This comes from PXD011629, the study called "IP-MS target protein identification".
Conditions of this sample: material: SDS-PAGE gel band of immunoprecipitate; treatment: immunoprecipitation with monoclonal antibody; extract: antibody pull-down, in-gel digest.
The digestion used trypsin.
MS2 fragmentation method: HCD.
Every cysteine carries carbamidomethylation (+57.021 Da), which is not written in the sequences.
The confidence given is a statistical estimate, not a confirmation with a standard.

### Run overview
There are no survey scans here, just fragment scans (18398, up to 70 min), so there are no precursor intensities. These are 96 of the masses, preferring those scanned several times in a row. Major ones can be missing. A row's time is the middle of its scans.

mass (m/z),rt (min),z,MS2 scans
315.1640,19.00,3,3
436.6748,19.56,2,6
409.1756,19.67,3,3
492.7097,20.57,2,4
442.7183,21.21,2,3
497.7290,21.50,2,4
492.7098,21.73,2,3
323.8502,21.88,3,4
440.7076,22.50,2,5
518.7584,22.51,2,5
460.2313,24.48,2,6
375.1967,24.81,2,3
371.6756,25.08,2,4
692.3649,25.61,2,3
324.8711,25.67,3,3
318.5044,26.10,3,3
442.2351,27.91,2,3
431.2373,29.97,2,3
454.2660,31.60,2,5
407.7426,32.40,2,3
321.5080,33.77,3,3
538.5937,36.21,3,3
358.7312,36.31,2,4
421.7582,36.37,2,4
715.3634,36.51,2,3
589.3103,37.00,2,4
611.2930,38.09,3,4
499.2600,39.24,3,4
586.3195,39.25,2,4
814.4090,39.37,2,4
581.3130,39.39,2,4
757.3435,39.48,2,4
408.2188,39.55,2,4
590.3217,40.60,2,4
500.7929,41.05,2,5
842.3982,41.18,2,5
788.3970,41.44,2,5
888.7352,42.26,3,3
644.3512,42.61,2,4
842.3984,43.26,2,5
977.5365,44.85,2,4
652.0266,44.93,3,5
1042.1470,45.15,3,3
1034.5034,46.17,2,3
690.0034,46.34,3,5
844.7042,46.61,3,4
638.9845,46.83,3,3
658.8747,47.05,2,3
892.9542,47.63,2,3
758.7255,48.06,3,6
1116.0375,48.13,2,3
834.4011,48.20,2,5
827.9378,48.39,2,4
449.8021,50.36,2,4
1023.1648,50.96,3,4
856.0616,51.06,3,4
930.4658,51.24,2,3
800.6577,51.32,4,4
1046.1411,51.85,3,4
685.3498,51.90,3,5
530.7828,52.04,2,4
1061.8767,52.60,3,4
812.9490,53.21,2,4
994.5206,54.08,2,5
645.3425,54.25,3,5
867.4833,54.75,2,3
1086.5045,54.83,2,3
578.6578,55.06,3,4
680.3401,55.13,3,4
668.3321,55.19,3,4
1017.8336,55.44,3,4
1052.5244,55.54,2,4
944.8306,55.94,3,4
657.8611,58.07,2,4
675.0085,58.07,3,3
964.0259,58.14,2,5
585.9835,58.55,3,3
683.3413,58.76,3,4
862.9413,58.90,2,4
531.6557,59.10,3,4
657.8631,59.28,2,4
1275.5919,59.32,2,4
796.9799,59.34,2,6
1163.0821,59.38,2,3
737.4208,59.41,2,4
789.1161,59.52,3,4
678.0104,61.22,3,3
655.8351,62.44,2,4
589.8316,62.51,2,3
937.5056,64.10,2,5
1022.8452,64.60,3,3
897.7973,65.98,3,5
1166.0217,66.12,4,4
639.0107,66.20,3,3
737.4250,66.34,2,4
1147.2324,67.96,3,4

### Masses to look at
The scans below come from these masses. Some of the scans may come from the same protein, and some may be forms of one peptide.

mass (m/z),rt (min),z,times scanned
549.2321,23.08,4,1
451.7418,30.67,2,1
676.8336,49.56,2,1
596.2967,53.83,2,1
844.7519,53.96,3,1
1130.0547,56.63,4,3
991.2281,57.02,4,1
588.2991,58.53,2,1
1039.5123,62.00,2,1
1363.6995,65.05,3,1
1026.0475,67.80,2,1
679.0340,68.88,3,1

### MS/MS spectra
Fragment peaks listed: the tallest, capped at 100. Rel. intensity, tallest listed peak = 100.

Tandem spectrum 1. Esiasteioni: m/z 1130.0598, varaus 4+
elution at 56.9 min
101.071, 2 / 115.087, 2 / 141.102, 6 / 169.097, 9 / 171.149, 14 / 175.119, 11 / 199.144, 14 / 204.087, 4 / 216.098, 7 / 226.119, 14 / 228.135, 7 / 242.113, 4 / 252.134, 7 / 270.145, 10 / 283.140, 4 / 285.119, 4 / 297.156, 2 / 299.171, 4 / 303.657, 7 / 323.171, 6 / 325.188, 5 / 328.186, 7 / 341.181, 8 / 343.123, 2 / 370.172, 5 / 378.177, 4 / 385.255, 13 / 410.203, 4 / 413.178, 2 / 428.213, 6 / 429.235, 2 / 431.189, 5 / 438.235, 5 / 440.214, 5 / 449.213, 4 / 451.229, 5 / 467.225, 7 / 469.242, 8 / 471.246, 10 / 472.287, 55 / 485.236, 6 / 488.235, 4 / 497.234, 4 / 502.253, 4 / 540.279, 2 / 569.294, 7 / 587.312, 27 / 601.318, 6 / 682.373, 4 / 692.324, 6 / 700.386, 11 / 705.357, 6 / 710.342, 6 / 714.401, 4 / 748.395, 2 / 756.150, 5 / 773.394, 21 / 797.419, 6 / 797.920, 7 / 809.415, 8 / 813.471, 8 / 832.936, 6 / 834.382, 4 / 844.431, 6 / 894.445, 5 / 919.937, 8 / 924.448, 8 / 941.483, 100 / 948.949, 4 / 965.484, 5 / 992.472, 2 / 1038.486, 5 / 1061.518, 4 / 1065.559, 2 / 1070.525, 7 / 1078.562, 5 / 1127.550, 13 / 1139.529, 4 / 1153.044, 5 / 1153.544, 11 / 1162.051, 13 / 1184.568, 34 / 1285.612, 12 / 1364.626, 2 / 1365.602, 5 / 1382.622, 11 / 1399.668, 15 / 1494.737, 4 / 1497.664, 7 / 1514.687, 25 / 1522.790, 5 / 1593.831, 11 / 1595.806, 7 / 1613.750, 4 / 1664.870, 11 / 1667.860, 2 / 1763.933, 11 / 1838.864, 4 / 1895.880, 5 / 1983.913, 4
Peak assignments: no ion series assigned
Matches: unknown

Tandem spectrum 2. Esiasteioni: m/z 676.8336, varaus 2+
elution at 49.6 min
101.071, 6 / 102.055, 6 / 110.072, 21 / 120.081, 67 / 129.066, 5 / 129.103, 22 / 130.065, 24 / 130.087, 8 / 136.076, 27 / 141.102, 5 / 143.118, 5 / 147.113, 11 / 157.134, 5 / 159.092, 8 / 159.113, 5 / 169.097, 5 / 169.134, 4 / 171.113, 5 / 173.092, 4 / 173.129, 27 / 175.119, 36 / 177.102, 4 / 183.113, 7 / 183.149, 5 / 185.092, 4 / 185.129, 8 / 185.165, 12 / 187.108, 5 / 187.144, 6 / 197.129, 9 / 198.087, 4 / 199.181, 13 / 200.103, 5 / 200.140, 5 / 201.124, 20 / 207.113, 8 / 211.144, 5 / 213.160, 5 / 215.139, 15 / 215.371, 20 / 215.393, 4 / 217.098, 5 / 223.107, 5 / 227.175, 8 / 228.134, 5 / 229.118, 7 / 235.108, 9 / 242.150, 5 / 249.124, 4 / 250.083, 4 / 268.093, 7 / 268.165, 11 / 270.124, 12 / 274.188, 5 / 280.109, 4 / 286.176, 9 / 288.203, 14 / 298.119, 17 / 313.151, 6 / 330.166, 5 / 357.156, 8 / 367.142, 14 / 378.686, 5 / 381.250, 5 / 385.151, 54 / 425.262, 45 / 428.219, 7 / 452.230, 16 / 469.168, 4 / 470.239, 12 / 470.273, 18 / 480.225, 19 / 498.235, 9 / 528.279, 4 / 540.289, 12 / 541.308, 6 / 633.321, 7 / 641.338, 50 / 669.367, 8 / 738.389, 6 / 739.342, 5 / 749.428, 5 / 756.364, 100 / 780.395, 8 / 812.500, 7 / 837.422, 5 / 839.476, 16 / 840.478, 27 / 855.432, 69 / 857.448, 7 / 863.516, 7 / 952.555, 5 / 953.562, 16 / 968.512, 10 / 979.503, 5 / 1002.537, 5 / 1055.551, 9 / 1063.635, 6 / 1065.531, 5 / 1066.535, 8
Peak assignments:
y1 +R	175.119
y2 +L	288.203
y3 +H	425.262
y4 +D	540.289
y5 +T	641.338
y6 +D	756.364
y6^2	378.686
y7 +V	855.432
y7^2	428.219
y8 +L	968.512
y9 +S	1055.551
y9^2	528.279
b2 +(pyro)-QW	298.119
b3 +S	385.151
b4 +L	498.235
y6-NH3	739.342
y7-H2O	837.422
b2-H2O	280.109
b3-H2O	367.142
b4-H2O	480.225
a2	270.124
a3	357.156
a4	470.239
int SL-CO	173.129
int SL-H2O	183.113
int LV-CO	185.165
int SL	201.124
int LV	213.160
int DTDH	469.168
Imm-Q	101.071
Imm-H	110.072
Imm-W	159.092
Matches:
* (pyro)-QWSLVDTDHLR - high, 99%
Protein: 1,4-alpha-glucan branching enzyme (SBE1_3, A0A3L6EPU0, Zea mays)

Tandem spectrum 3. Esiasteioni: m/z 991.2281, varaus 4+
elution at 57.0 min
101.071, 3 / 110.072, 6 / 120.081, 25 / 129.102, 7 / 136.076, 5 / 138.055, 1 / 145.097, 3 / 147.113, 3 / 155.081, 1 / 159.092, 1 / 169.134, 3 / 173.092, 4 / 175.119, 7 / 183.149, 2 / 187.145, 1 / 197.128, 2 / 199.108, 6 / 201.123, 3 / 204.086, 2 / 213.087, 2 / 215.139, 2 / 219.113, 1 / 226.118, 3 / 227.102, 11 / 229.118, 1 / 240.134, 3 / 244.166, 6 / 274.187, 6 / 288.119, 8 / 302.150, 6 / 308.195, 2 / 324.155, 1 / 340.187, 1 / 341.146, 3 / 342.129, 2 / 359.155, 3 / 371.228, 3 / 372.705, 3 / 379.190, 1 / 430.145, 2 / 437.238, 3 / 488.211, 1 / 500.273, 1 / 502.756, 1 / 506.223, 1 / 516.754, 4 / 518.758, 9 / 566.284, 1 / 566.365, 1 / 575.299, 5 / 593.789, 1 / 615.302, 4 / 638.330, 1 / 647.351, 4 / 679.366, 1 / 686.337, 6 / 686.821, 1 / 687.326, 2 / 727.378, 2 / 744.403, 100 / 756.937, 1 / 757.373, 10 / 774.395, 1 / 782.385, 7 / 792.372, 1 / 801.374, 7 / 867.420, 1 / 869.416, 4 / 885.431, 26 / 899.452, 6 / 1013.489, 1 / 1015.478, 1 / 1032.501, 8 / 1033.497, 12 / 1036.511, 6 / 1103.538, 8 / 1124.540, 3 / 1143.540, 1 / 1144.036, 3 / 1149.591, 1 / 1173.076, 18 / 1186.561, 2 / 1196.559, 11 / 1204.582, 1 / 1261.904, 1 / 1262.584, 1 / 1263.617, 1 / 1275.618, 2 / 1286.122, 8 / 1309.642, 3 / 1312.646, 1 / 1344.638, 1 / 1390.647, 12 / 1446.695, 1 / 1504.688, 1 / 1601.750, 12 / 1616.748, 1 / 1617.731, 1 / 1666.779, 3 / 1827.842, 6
Peak assignments: no ion series assigned
Matches: unidentified
Several fragments fit a peptide of similar m/z: KEIEDAAQFATADPEPPLEELGYHIYSSDPPFEVR, charge 4, m/z 990.98; its peaks: y1 175.119, y2 274.187, b3 371.228, b4 500.273, b5 615.302, y5 647.351, b6 686.337, y6 744.403, b7 757.373, b8 885.431, b9 1032.501, y9 1033.497, b10 1103.538, y10 1196.559, b11 1204.582, b12 1275.618, y11 1309.642, b13 1390.647, y12 1446.695, b15 1616.748, y14 1666.779

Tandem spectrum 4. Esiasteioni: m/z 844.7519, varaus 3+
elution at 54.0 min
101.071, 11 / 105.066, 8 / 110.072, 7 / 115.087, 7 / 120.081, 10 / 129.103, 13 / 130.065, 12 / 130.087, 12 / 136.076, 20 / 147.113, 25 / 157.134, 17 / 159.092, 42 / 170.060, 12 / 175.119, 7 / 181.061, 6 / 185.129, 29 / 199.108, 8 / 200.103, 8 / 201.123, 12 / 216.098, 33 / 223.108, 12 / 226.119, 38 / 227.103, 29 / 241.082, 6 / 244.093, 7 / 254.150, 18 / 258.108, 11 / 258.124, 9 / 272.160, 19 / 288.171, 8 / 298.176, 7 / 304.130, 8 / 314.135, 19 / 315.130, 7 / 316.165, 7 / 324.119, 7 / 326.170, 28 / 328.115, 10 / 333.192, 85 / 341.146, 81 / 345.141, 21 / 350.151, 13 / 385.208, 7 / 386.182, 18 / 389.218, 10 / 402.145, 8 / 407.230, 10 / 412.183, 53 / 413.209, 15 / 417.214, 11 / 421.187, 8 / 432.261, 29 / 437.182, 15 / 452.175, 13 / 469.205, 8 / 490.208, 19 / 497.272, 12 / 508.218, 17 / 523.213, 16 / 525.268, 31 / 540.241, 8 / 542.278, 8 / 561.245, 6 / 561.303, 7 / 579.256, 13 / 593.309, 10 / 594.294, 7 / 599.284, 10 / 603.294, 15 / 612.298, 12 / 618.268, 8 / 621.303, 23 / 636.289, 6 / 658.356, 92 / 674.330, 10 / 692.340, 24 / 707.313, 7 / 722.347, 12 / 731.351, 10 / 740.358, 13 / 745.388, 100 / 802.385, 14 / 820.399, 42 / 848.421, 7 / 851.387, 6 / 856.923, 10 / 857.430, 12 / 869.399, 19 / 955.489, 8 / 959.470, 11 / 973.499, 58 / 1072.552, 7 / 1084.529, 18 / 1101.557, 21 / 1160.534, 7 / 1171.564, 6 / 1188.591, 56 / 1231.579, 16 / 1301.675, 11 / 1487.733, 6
Peak assignments:
y1 +K	147.113
y2 +W	333.192
y3 +V	432.261
y4 +E	561.303
y5 +P	658.356
y6 +S	745.388
y8 +EV	973.499
y9 +Q	1101.557
y10 +S	1188.591
y11 +L	1301.675
y13 +DA	1487.733
y15^2 +PQ	856.923
b2 +LA	185.129
b3 +S	272.160
b5 +YW	621.303
b6 +A	692.340
b7 +Q	820.399
b10 +PQD	1160.534
b11 +A	1231.579
y1-H2O	129.103
y1-NH3	130.087
y2-NH3	316.165
y8-H2O	955.489
y9-NH3	1084.529
y9-H2O^2	542.278
y10-NH3	1171.564
y15-NH3^2	848.421
b3-H2O	254.150
b4-H2O	417.214
b5-H2O	603.294
b6-H2O	674.330
b7-H2O	802.385
a2	157.134
a5	593.309
int PE-CO	199.108
int AQ	200.103
int LS	201.123
int SQ	216.098
int QP	226.119
int PE	227.103
int QD	244.093
int QE	258.108
int WA	258.124
int SPE	314.135
int QDA	315.130
int PEV	326.170
int PQD	341.146
int SQE	345.141
int YW	350.151
int WAQ	386.182
int PQDA	412.183
int YWA	421.187
int SYW	437.182
int QPQD	469.205
int ASYW	508.218
int PQDAL	525.268
int PQDALS	612.298
Imm-Q	101.071
Imm-Y	136.076
Imm-W	159.092
y15^2 13C	857.430
Matches:
* LASYWAQPQDALSQEVSPEVWK - high, 99%
Protein: Acylglycerol kinase, mitochondrial (AGK, Q53H12, Homo sapiens)

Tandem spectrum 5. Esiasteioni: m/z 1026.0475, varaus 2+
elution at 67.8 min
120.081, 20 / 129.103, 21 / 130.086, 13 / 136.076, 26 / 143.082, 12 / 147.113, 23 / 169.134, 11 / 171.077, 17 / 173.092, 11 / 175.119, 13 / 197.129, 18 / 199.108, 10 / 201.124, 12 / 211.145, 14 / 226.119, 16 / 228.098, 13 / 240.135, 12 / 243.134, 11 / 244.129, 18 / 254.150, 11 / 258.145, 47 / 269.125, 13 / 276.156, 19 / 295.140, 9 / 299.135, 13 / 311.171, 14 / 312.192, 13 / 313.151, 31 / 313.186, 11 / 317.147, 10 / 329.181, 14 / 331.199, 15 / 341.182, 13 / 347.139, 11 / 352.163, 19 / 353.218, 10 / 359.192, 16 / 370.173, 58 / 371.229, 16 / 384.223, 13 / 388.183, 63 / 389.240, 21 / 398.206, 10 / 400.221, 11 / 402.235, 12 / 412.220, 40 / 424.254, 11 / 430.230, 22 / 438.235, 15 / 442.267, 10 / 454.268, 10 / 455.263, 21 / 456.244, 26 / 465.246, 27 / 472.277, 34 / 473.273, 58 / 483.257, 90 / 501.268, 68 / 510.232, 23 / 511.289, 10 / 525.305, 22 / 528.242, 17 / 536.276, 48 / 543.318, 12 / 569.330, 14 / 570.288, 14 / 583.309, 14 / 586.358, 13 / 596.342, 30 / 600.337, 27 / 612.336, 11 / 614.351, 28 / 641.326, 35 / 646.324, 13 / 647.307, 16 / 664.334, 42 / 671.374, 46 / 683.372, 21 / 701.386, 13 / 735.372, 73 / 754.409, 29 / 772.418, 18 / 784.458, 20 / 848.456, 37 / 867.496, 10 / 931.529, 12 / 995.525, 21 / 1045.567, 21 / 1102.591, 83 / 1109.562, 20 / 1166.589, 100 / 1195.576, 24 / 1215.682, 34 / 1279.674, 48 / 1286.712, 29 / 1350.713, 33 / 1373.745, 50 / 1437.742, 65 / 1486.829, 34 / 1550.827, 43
Peak assignments:
y1 +K	147.113
y2 +E	276.156
y3 +I	389.240
y4 +M(ox)	536.276
y5 +Q	664.334
y6 +A	735.372
y7 +L	848.456
y8 +F	995.525
y9 +N	1109.562
y10 +G	1166.589
y11 +L	1279.674
y12 +A	1350.713
y13 +S	1437.742
y14 +L	1550.827
b2 +AA	143.082
b3 +T	244.129
b5 +SG	388.183
b6 +I	501.268
b7 +L	614.351
b8 +S	701.386
b9 +A	772.418
y1-H2O	129.103
y1-NH3	130.086
y2-H2O	258.145
y3-H2O	371.229
y4-CH4SO	472.277
y5-CH4SO	600.337
y5-H2O	646.324
y5-NH3	647.307
y6-CH4SO	671.374
y7-CH4SO	784.458
y8-CH4SO	931.529
y9-CH4SO	1045.567
y10-CH4SO	1102.591
y11-CH4SO	1215.682
y12-CH4SO	1286.712
y13-CH4SO	1373.745
y14-CH4SO	1486.829
b3-H2O	226.119
b4-H2O	313.151
b5-H2O	370.173
b6-H2O	483.257
b7-H2O	596.342
b8-H2O	683.372
b9-H2O	754.409
b10-H2O	867.496
a6	473.273
a7	586.358
int AT	173.092
int LS	201.124
int IE	243.134
int LAQ	313.186
int ATSG	317.147
int SALG	329.181
int AQM(ox)	347.139
int TSGI	359.192
Imm-F	120.081
Matches:
* AATSGILSALGNFLAQM(ox)IEK - high, 99%
Protein: Peroxisomal membrane protein 2 (PXMP2, Q9NR77, Homo sapiens)

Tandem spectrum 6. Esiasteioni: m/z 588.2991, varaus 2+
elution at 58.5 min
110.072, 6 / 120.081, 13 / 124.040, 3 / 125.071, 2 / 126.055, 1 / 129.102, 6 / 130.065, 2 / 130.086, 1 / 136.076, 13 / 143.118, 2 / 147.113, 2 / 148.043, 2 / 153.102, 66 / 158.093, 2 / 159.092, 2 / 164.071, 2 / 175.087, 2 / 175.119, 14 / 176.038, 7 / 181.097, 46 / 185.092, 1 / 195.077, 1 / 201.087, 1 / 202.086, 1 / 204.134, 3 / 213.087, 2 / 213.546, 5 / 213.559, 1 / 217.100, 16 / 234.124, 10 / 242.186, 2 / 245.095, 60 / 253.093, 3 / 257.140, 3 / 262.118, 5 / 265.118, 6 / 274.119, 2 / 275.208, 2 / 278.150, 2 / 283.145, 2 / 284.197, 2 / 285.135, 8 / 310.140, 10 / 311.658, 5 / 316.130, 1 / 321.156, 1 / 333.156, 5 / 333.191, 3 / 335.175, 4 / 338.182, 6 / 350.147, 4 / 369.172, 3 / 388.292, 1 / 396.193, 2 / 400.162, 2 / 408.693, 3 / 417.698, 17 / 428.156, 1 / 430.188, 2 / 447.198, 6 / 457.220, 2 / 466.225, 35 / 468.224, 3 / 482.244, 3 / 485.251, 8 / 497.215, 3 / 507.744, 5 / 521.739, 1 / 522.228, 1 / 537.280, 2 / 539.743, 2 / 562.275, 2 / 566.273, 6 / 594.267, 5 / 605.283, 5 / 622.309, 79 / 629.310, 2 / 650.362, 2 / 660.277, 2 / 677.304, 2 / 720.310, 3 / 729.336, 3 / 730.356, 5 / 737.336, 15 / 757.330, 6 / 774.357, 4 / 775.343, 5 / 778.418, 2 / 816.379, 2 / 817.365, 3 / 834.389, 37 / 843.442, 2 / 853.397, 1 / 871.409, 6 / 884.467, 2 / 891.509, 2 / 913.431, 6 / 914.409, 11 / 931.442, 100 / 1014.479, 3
Peak assignments:
y1 +K	147.113
y2 +G	204.134
y3 +M	335.175
y4 +F	482.244
y5 +F	629.310
y6 +T	730.356
y7 +I	843.442
b2 +NF	262.118
b3 +A	333.156
y1-H2O	129.102
y1-NH3	130.086
b2-NH3	245.095
b3-NH3	316.130
a2	234.124
Imm-F	120.081
Matches:
* NFAITFFMGK - fairly high, 90%
Protein: Cytochrome c oxidase assembly factor 8 (COA8, Q96IL0, Homo sapiens)

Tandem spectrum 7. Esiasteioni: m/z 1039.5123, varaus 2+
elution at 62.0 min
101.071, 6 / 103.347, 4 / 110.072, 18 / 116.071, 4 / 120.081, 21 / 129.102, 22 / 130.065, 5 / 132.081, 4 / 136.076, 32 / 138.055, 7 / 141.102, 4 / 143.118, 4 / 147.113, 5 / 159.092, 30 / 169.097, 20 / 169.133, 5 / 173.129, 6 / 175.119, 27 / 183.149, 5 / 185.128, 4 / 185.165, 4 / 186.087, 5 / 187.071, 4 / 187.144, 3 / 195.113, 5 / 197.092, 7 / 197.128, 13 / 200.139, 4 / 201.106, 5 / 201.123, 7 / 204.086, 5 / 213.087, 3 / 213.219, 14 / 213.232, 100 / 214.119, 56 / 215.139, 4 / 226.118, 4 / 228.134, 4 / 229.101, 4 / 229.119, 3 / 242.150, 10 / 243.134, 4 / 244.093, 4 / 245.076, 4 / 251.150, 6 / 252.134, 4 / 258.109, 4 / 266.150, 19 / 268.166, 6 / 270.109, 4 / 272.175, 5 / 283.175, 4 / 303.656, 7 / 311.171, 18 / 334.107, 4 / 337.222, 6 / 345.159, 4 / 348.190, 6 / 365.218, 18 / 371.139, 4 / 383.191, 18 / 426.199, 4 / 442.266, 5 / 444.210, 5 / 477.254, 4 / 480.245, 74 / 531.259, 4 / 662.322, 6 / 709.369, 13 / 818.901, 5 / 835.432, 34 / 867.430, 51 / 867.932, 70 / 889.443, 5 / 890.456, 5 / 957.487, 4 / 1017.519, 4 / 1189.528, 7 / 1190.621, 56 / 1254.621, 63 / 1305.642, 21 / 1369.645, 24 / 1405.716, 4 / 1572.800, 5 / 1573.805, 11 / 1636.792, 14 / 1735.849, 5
Peak assignments:
y1 +R	175.119
y7	957.487
y10 +PAE	1254.621
y11 +D	1369.645
y14 +PAV	1636.792
y14^2	818.901
y15^2 +P	867.430
b2 +VN	214.119
b3 +M	345.159
b7	709.369
y10-CH4SO	1190.621
y11-CH4SO	1305.642
y14-CH4SO	1572.800
y15-CH4SO^2	835.432
b2-NH3	197.092
int PPA	266.150
int PAV	268.166
int PPAV	365.218
int PAVD	383.191
int PPAVD	480.245
Imm-F	120.081
y15^2 13C	867.932
Matches:
* VNMPPAVDPAEFFVLM(ox)ER - fairly high, 90%
Protein: Small ribosomal subunit protein mS26 (MRPS26, Q9BYN8, Homo sapiens)

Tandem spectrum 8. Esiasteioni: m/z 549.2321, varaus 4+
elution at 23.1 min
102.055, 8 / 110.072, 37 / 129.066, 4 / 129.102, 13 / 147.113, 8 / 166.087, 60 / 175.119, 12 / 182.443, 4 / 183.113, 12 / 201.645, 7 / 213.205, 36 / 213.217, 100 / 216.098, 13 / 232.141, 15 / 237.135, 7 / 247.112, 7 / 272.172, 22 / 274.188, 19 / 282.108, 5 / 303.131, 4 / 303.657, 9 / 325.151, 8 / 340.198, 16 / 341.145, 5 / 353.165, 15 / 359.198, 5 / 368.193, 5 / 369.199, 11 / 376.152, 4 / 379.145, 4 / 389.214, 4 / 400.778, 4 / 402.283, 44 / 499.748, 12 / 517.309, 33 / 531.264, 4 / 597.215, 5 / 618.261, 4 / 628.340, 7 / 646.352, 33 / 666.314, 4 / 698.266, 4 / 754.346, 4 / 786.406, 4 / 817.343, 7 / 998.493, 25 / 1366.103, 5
Peak assignments: no ion series assigned
Matches: unassigned

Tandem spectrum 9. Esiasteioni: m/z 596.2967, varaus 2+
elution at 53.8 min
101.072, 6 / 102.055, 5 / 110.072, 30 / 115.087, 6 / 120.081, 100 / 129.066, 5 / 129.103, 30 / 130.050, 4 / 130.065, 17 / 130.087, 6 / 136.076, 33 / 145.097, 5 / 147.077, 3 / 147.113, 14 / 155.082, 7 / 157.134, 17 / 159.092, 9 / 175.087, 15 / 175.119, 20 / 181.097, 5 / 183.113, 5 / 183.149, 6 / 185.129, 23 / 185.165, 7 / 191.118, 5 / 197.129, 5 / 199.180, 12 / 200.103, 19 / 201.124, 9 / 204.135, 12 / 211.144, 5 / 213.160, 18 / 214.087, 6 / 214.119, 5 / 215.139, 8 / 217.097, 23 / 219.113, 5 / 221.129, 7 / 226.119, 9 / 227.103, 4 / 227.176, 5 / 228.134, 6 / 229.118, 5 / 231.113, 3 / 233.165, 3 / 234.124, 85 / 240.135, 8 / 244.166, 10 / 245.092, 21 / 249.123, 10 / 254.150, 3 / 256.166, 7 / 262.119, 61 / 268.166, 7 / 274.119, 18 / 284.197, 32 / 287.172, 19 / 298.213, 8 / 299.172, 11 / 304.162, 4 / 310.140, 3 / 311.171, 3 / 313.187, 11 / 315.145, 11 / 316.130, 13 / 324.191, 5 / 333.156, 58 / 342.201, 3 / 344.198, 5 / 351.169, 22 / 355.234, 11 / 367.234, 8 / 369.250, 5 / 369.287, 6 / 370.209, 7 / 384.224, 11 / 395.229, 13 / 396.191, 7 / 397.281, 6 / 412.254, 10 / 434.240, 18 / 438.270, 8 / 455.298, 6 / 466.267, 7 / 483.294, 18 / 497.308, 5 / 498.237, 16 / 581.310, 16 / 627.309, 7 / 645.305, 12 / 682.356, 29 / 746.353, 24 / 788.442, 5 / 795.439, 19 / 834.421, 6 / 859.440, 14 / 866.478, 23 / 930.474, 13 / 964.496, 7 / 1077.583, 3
Against scan 6, the neutral mass is about 16.00 Da heavier. The peaks in common include that scan's b2, b3, y1 and y2. Moved by the same mass: scan 6's y3 to 351.169, y4 to 498.237, y5 to 645.305, y6 to 746.353, y7 to 859.440.
Peak assignments:
y1 +K	147.113
y2 +G	204.135
y3 +M(ox)	351.169
y4 +F	498.237
y5 +F	645.305
y6 +T	746.353
y7 +I	859.440
y8 +A	930.474
b2 +NF	262.119
b3 +A	333.156
y1-H2O	129.103
y1-NH3	130.087
y3-CH4SO	287.172
y4-CH4SO	434.240
y5-CH4SO	581.310
y6-CH4SO	682.356
y7-CH4SO	795.439
y8-CH4SO	866.478
b2-NH3	245.092
b3-H2O	315.145
b3-NH3	316.130
a2	234.124
int TFF	396.191
Imm-F	120.081
Matches:
* NFAITFFM(ox)GK - high, 99%
Protein: Cytochrome c oxidase assembly factor 8 (COA8, Q96IL0, Homo sapiens)

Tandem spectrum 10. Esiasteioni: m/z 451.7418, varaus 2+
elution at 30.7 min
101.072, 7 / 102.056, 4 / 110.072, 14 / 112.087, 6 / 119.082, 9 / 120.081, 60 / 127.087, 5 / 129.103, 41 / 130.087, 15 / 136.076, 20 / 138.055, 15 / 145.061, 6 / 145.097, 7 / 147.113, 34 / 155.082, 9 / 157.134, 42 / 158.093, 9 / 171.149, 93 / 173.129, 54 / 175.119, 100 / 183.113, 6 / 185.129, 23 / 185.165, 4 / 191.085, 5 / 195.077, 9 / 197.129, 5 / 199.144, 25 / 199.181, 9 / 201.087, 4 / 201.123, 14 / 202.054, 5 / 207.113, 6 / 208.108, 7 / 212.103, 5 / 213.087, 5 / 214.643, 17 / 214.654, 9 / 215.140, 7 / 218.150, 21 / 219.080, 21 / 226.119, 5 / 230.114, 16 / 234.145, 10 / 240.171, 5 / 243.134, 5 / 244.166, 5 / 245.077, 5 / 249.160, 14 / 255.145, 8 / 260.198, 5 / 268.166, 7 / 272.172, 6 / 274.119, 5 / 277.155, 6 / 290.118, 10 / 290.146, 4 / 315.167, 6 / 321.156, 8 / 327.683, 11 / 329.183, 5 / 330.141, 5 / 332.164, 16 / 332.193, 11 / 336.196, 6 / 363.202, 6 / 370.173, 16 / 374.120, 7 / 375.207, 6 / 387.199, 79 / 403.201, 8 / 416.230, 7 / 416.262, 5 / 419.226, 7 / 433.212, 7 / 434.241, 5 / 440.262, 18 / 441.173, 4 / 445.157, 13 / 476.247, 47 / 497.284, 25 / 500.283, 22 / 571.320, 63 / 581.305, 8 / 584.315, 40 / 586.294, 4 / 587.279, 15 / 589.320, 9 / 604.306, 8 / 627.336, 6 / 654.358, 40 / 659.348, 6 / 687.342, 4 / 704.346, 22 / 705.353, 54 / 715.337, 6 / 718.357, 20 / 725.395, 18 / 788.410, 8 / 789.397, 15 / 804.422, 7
Peak assignments:
y1 +R	175.119
y2 +D	290.146
y3 +P	387.199
y4 +I	500.283
y5 +A	571.320
y6 +M(ox)	718.357
y7 +A	789.397
b2 +LA	185.129
b3 +M(ox)	332.164
b4 +A	403.201
y1-NH3	158.093
y3-NH3	370.173
y5-H2O^2	277.155
y6-CH4SO	654.358
y7-CH4SO	725.395
b3-CH4SO	268.166
a2	157.134
a4	375.207
int AM(ox)A	290.118
Imm-R-NH3	112.087
Matches:
* LAM(ox)AIPDR - high, 99%
Protein: 1,4-alpha-glucan branching enzyme (SBE1_3, A0A3L6EPU0, Zea mays)

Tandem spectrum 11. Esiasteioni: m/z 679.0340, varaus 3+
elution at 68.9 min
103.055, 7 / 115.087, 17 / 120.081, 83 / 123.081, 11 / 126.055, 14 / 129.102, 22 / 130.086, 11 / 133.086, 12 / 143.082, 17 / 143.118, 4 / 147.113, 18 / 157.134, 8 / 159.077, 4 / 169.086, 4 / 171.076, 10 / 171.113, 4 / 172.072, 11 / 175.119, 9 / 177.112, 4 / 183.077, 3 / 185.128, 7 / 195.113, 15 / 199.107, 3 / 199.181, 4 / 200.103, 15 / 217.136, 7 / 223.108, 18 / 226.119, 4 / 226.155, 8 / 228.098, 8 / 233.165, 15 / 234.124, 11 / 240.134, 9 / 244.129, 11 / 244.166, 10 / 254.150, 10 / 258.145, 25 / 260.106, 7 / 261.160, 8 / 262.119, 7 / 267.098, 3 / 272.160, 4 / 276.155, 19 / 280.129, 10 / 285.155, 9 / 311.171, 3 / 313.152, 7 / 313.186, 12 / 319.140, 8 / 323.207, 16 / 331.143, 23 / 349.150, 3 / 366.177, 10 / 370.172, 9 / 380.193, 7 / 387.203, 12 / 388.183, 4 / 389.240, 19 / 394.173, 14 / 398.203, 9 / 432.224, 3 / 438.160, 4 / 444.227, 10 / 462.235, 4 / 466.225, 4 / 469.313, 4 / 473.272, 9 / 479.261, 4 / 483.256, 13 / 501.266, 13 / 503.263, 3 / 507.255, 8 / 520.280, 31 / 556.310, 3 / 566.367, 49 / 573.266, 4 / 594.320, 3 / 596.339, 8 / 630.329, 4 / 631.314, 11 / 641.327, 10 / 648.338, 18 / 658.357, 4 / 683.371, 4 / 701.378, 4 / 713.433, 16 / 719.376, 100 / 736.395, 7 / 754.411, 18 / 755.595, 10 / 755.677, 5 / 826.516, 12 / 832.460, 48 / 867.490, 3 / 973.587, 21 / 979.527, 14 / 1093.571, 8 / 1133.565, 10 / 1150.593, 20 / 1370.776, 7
Relative to scan 5, the neutral mass is about 16.00 Da lighter. Recurring here: scan 5's b2, b3, b5, b6, b8, y1, y2 and y3. Shifted by that mass: scan 5's y4 to 520.280, y5 to 648.338, y6 to 719.376, y7 to 832.460, y8 to 979.527.
Peak assignments:
y1 +K	147.113
y2 +E	276.155
y3 +I	389.240
y4 +M	520.280
y5 +Q	648.338
y6 +A	719.376
y7 +L	832.460
y8 +F	979.527
y9 +N	1093.571
y10 +G	1150.593
b2 +AA	143.082
b3 +T	244.129
b5 +SG	388.183
b6 +I	501.266
b8 +LS	701.378
y1-H2O	129.102
y1-NH3	130.086
y2-H2O	258.145
y5-H2O	630.329
y5-NH3	631.314
y10-NH3	1133.565
b3-H2O	226.119
b4-H2O	313.152
b5-H2O	370.172
b6-H2O	483.256
b7-H2O	596.339
b8-H2O	683.371
b9-H2O	754.411
b10-H2O	867.490
a2	115.087
a6	473.272
int GI-CO	143.118
int AL-CO	157.134
int SA	159.077
int GI	171.113
int GN	172.072
int AL	185.128
int AQ	200.103
int FL-CO	233.165
int NF-CO	234.124
int LSA-H2O	254.150
int QM	260.106
int FL	261.160
int NF	262.119
int LSA	272.160
int LGN	285.155
int LAQ	313.186
int GNF	319.140
int AQM	331.143
int LGNF	432.224
int LAQM	444.227
Imm-F	120.081
Matches:
* AATSGILSALGNFLAQMIEK - high, 99%
Protein: Peroxisomal membrane protein 2 (PXMP2, Q9NR77, Homo sapiens)

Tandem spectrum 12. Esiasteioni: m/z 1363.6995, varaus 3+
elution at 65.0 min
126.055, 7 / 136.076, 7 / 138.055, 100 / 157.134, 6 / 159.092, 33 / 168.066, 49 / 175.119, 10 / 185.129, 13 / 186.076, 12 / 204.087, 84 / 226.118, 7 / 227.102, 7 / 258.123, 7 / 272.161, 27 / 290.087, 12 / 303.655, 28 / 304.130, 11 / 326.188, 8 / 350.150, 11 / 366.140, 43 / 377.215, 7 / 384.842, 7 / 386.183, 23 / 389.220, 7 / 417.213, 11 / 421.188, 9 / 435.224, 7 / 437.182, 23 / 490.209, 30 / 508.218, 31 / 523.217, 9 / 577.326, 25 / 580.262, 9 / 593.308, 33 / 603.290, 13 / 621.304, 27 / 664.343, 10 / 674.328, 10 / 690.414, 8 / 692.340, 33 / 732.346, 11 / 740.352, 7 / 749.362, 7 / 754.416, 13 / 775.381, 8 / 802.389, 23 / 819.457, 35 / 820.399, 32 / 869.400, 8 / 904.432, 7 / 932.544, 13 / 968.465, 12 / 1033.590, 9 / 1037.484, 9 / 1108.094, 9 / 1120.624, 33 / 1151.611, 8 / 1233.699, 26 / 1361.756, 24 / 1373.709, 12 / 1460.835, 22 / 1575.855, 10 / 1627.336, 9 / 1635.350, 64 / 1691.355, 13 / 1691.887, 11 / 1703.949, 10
Compared with scan 4, this peptide measures about 1556.84 Da heavier. The peaks in common include that scan's b2, b3, b5, b6 and b7. Moved by the same mass, divided by the ion's charge: scan 4's y1 to 1703.949 (y15 here), y15^2 to 1635.350 (y29^2 here).
Peak assignments:
y1 +R	175.119
y3 +TT	377.215
y5 +SI	577.326
y6 +L	690.414
y7 +E	819.457
y8 +I	932.544
y9 +T	1033.590
y10 +S	1120.624
y11 +L	1233.699
y12 +Q	1361.756
y13 +V	1460.835
y14 +D	1575.855
y15 +K	1703.949
y19^2	1108.094
y20^2 +S	1151.611
y29^2	1635.350
b2 +LA	185.129
b3 +S	272.161
b4 +Y	435.224
b5 +W	621.304
b6 +A	692.340
b7 +Q	820.399
b4-H2O	417.213
b5-H2O	603.290
b6-H2O	674.328
b7-H2O	802.389
a2	157.134
a5	593.308
a6	664.343
int QP	226.118
int PE	227.102
int WA	258.123
int YW	350.150
int WAQ	386.183
int YWA	421.188
int SYW	437.182
int ASYW	508.218
Imm-Y	136.076
Imm-W	159.092
Matches:
* LASYWAQPQDALSQEVSPEVWKDVQLSTIELSITTR - high, 99%
Protein: Acylglycerol kinase, mitochondrial (AGK, Q53H12, Homo sapiens)

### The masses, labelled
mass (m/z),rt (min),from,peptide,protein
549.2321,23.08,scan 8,unlabelled,-
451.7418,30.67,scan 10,LAM(ox)AIPDR,"1,4-alpha-glucan branching enzyme (A0A3L6EPU0)"
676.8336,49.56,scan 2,(pyro)-QWSLVDTDHLR,"1,4-alpha-glucan branching enzyme (A0A3L6EPU0)"
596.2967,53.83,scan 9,NFAITFFM(ox)GK,COA8
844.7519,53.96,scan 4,LASYWAQPQDALSQEVSPEVWK,AGK
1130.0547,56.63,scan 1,unlabelled,-
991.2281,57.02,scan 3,unlabelled,-
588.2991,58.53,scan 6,NFAITFFMGK,COA8
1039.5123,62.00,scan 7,VNMPPAVDPAEFFVLM(ox)ER,MRPS26
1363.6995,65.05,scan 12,LASYWAQPQDALSQEVSPEVWKDVQLSTIELSITTR,AGK
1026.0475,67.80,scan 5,AATSGILSALGNFLAQM(ox)IEK,PXMP2
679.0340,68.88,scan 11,AATSGILSALGNFLAQMIEK,PXMP2

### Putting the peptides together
- Scans 2 and 10: 2 peptides of 1,4-alpha-glucan branching enzyme (SBE1_3, A0A3L6EPU0, Zea mays). These scans cover residues 493-500 and 624-634 of its 850 residues.
- Scans 4 and 12: 2 peptides of Acylglycerol kinase, mitochondrial (AGK, Q53H12, Homo sapiens). These scans cover residues 283-318 of its 422 residues.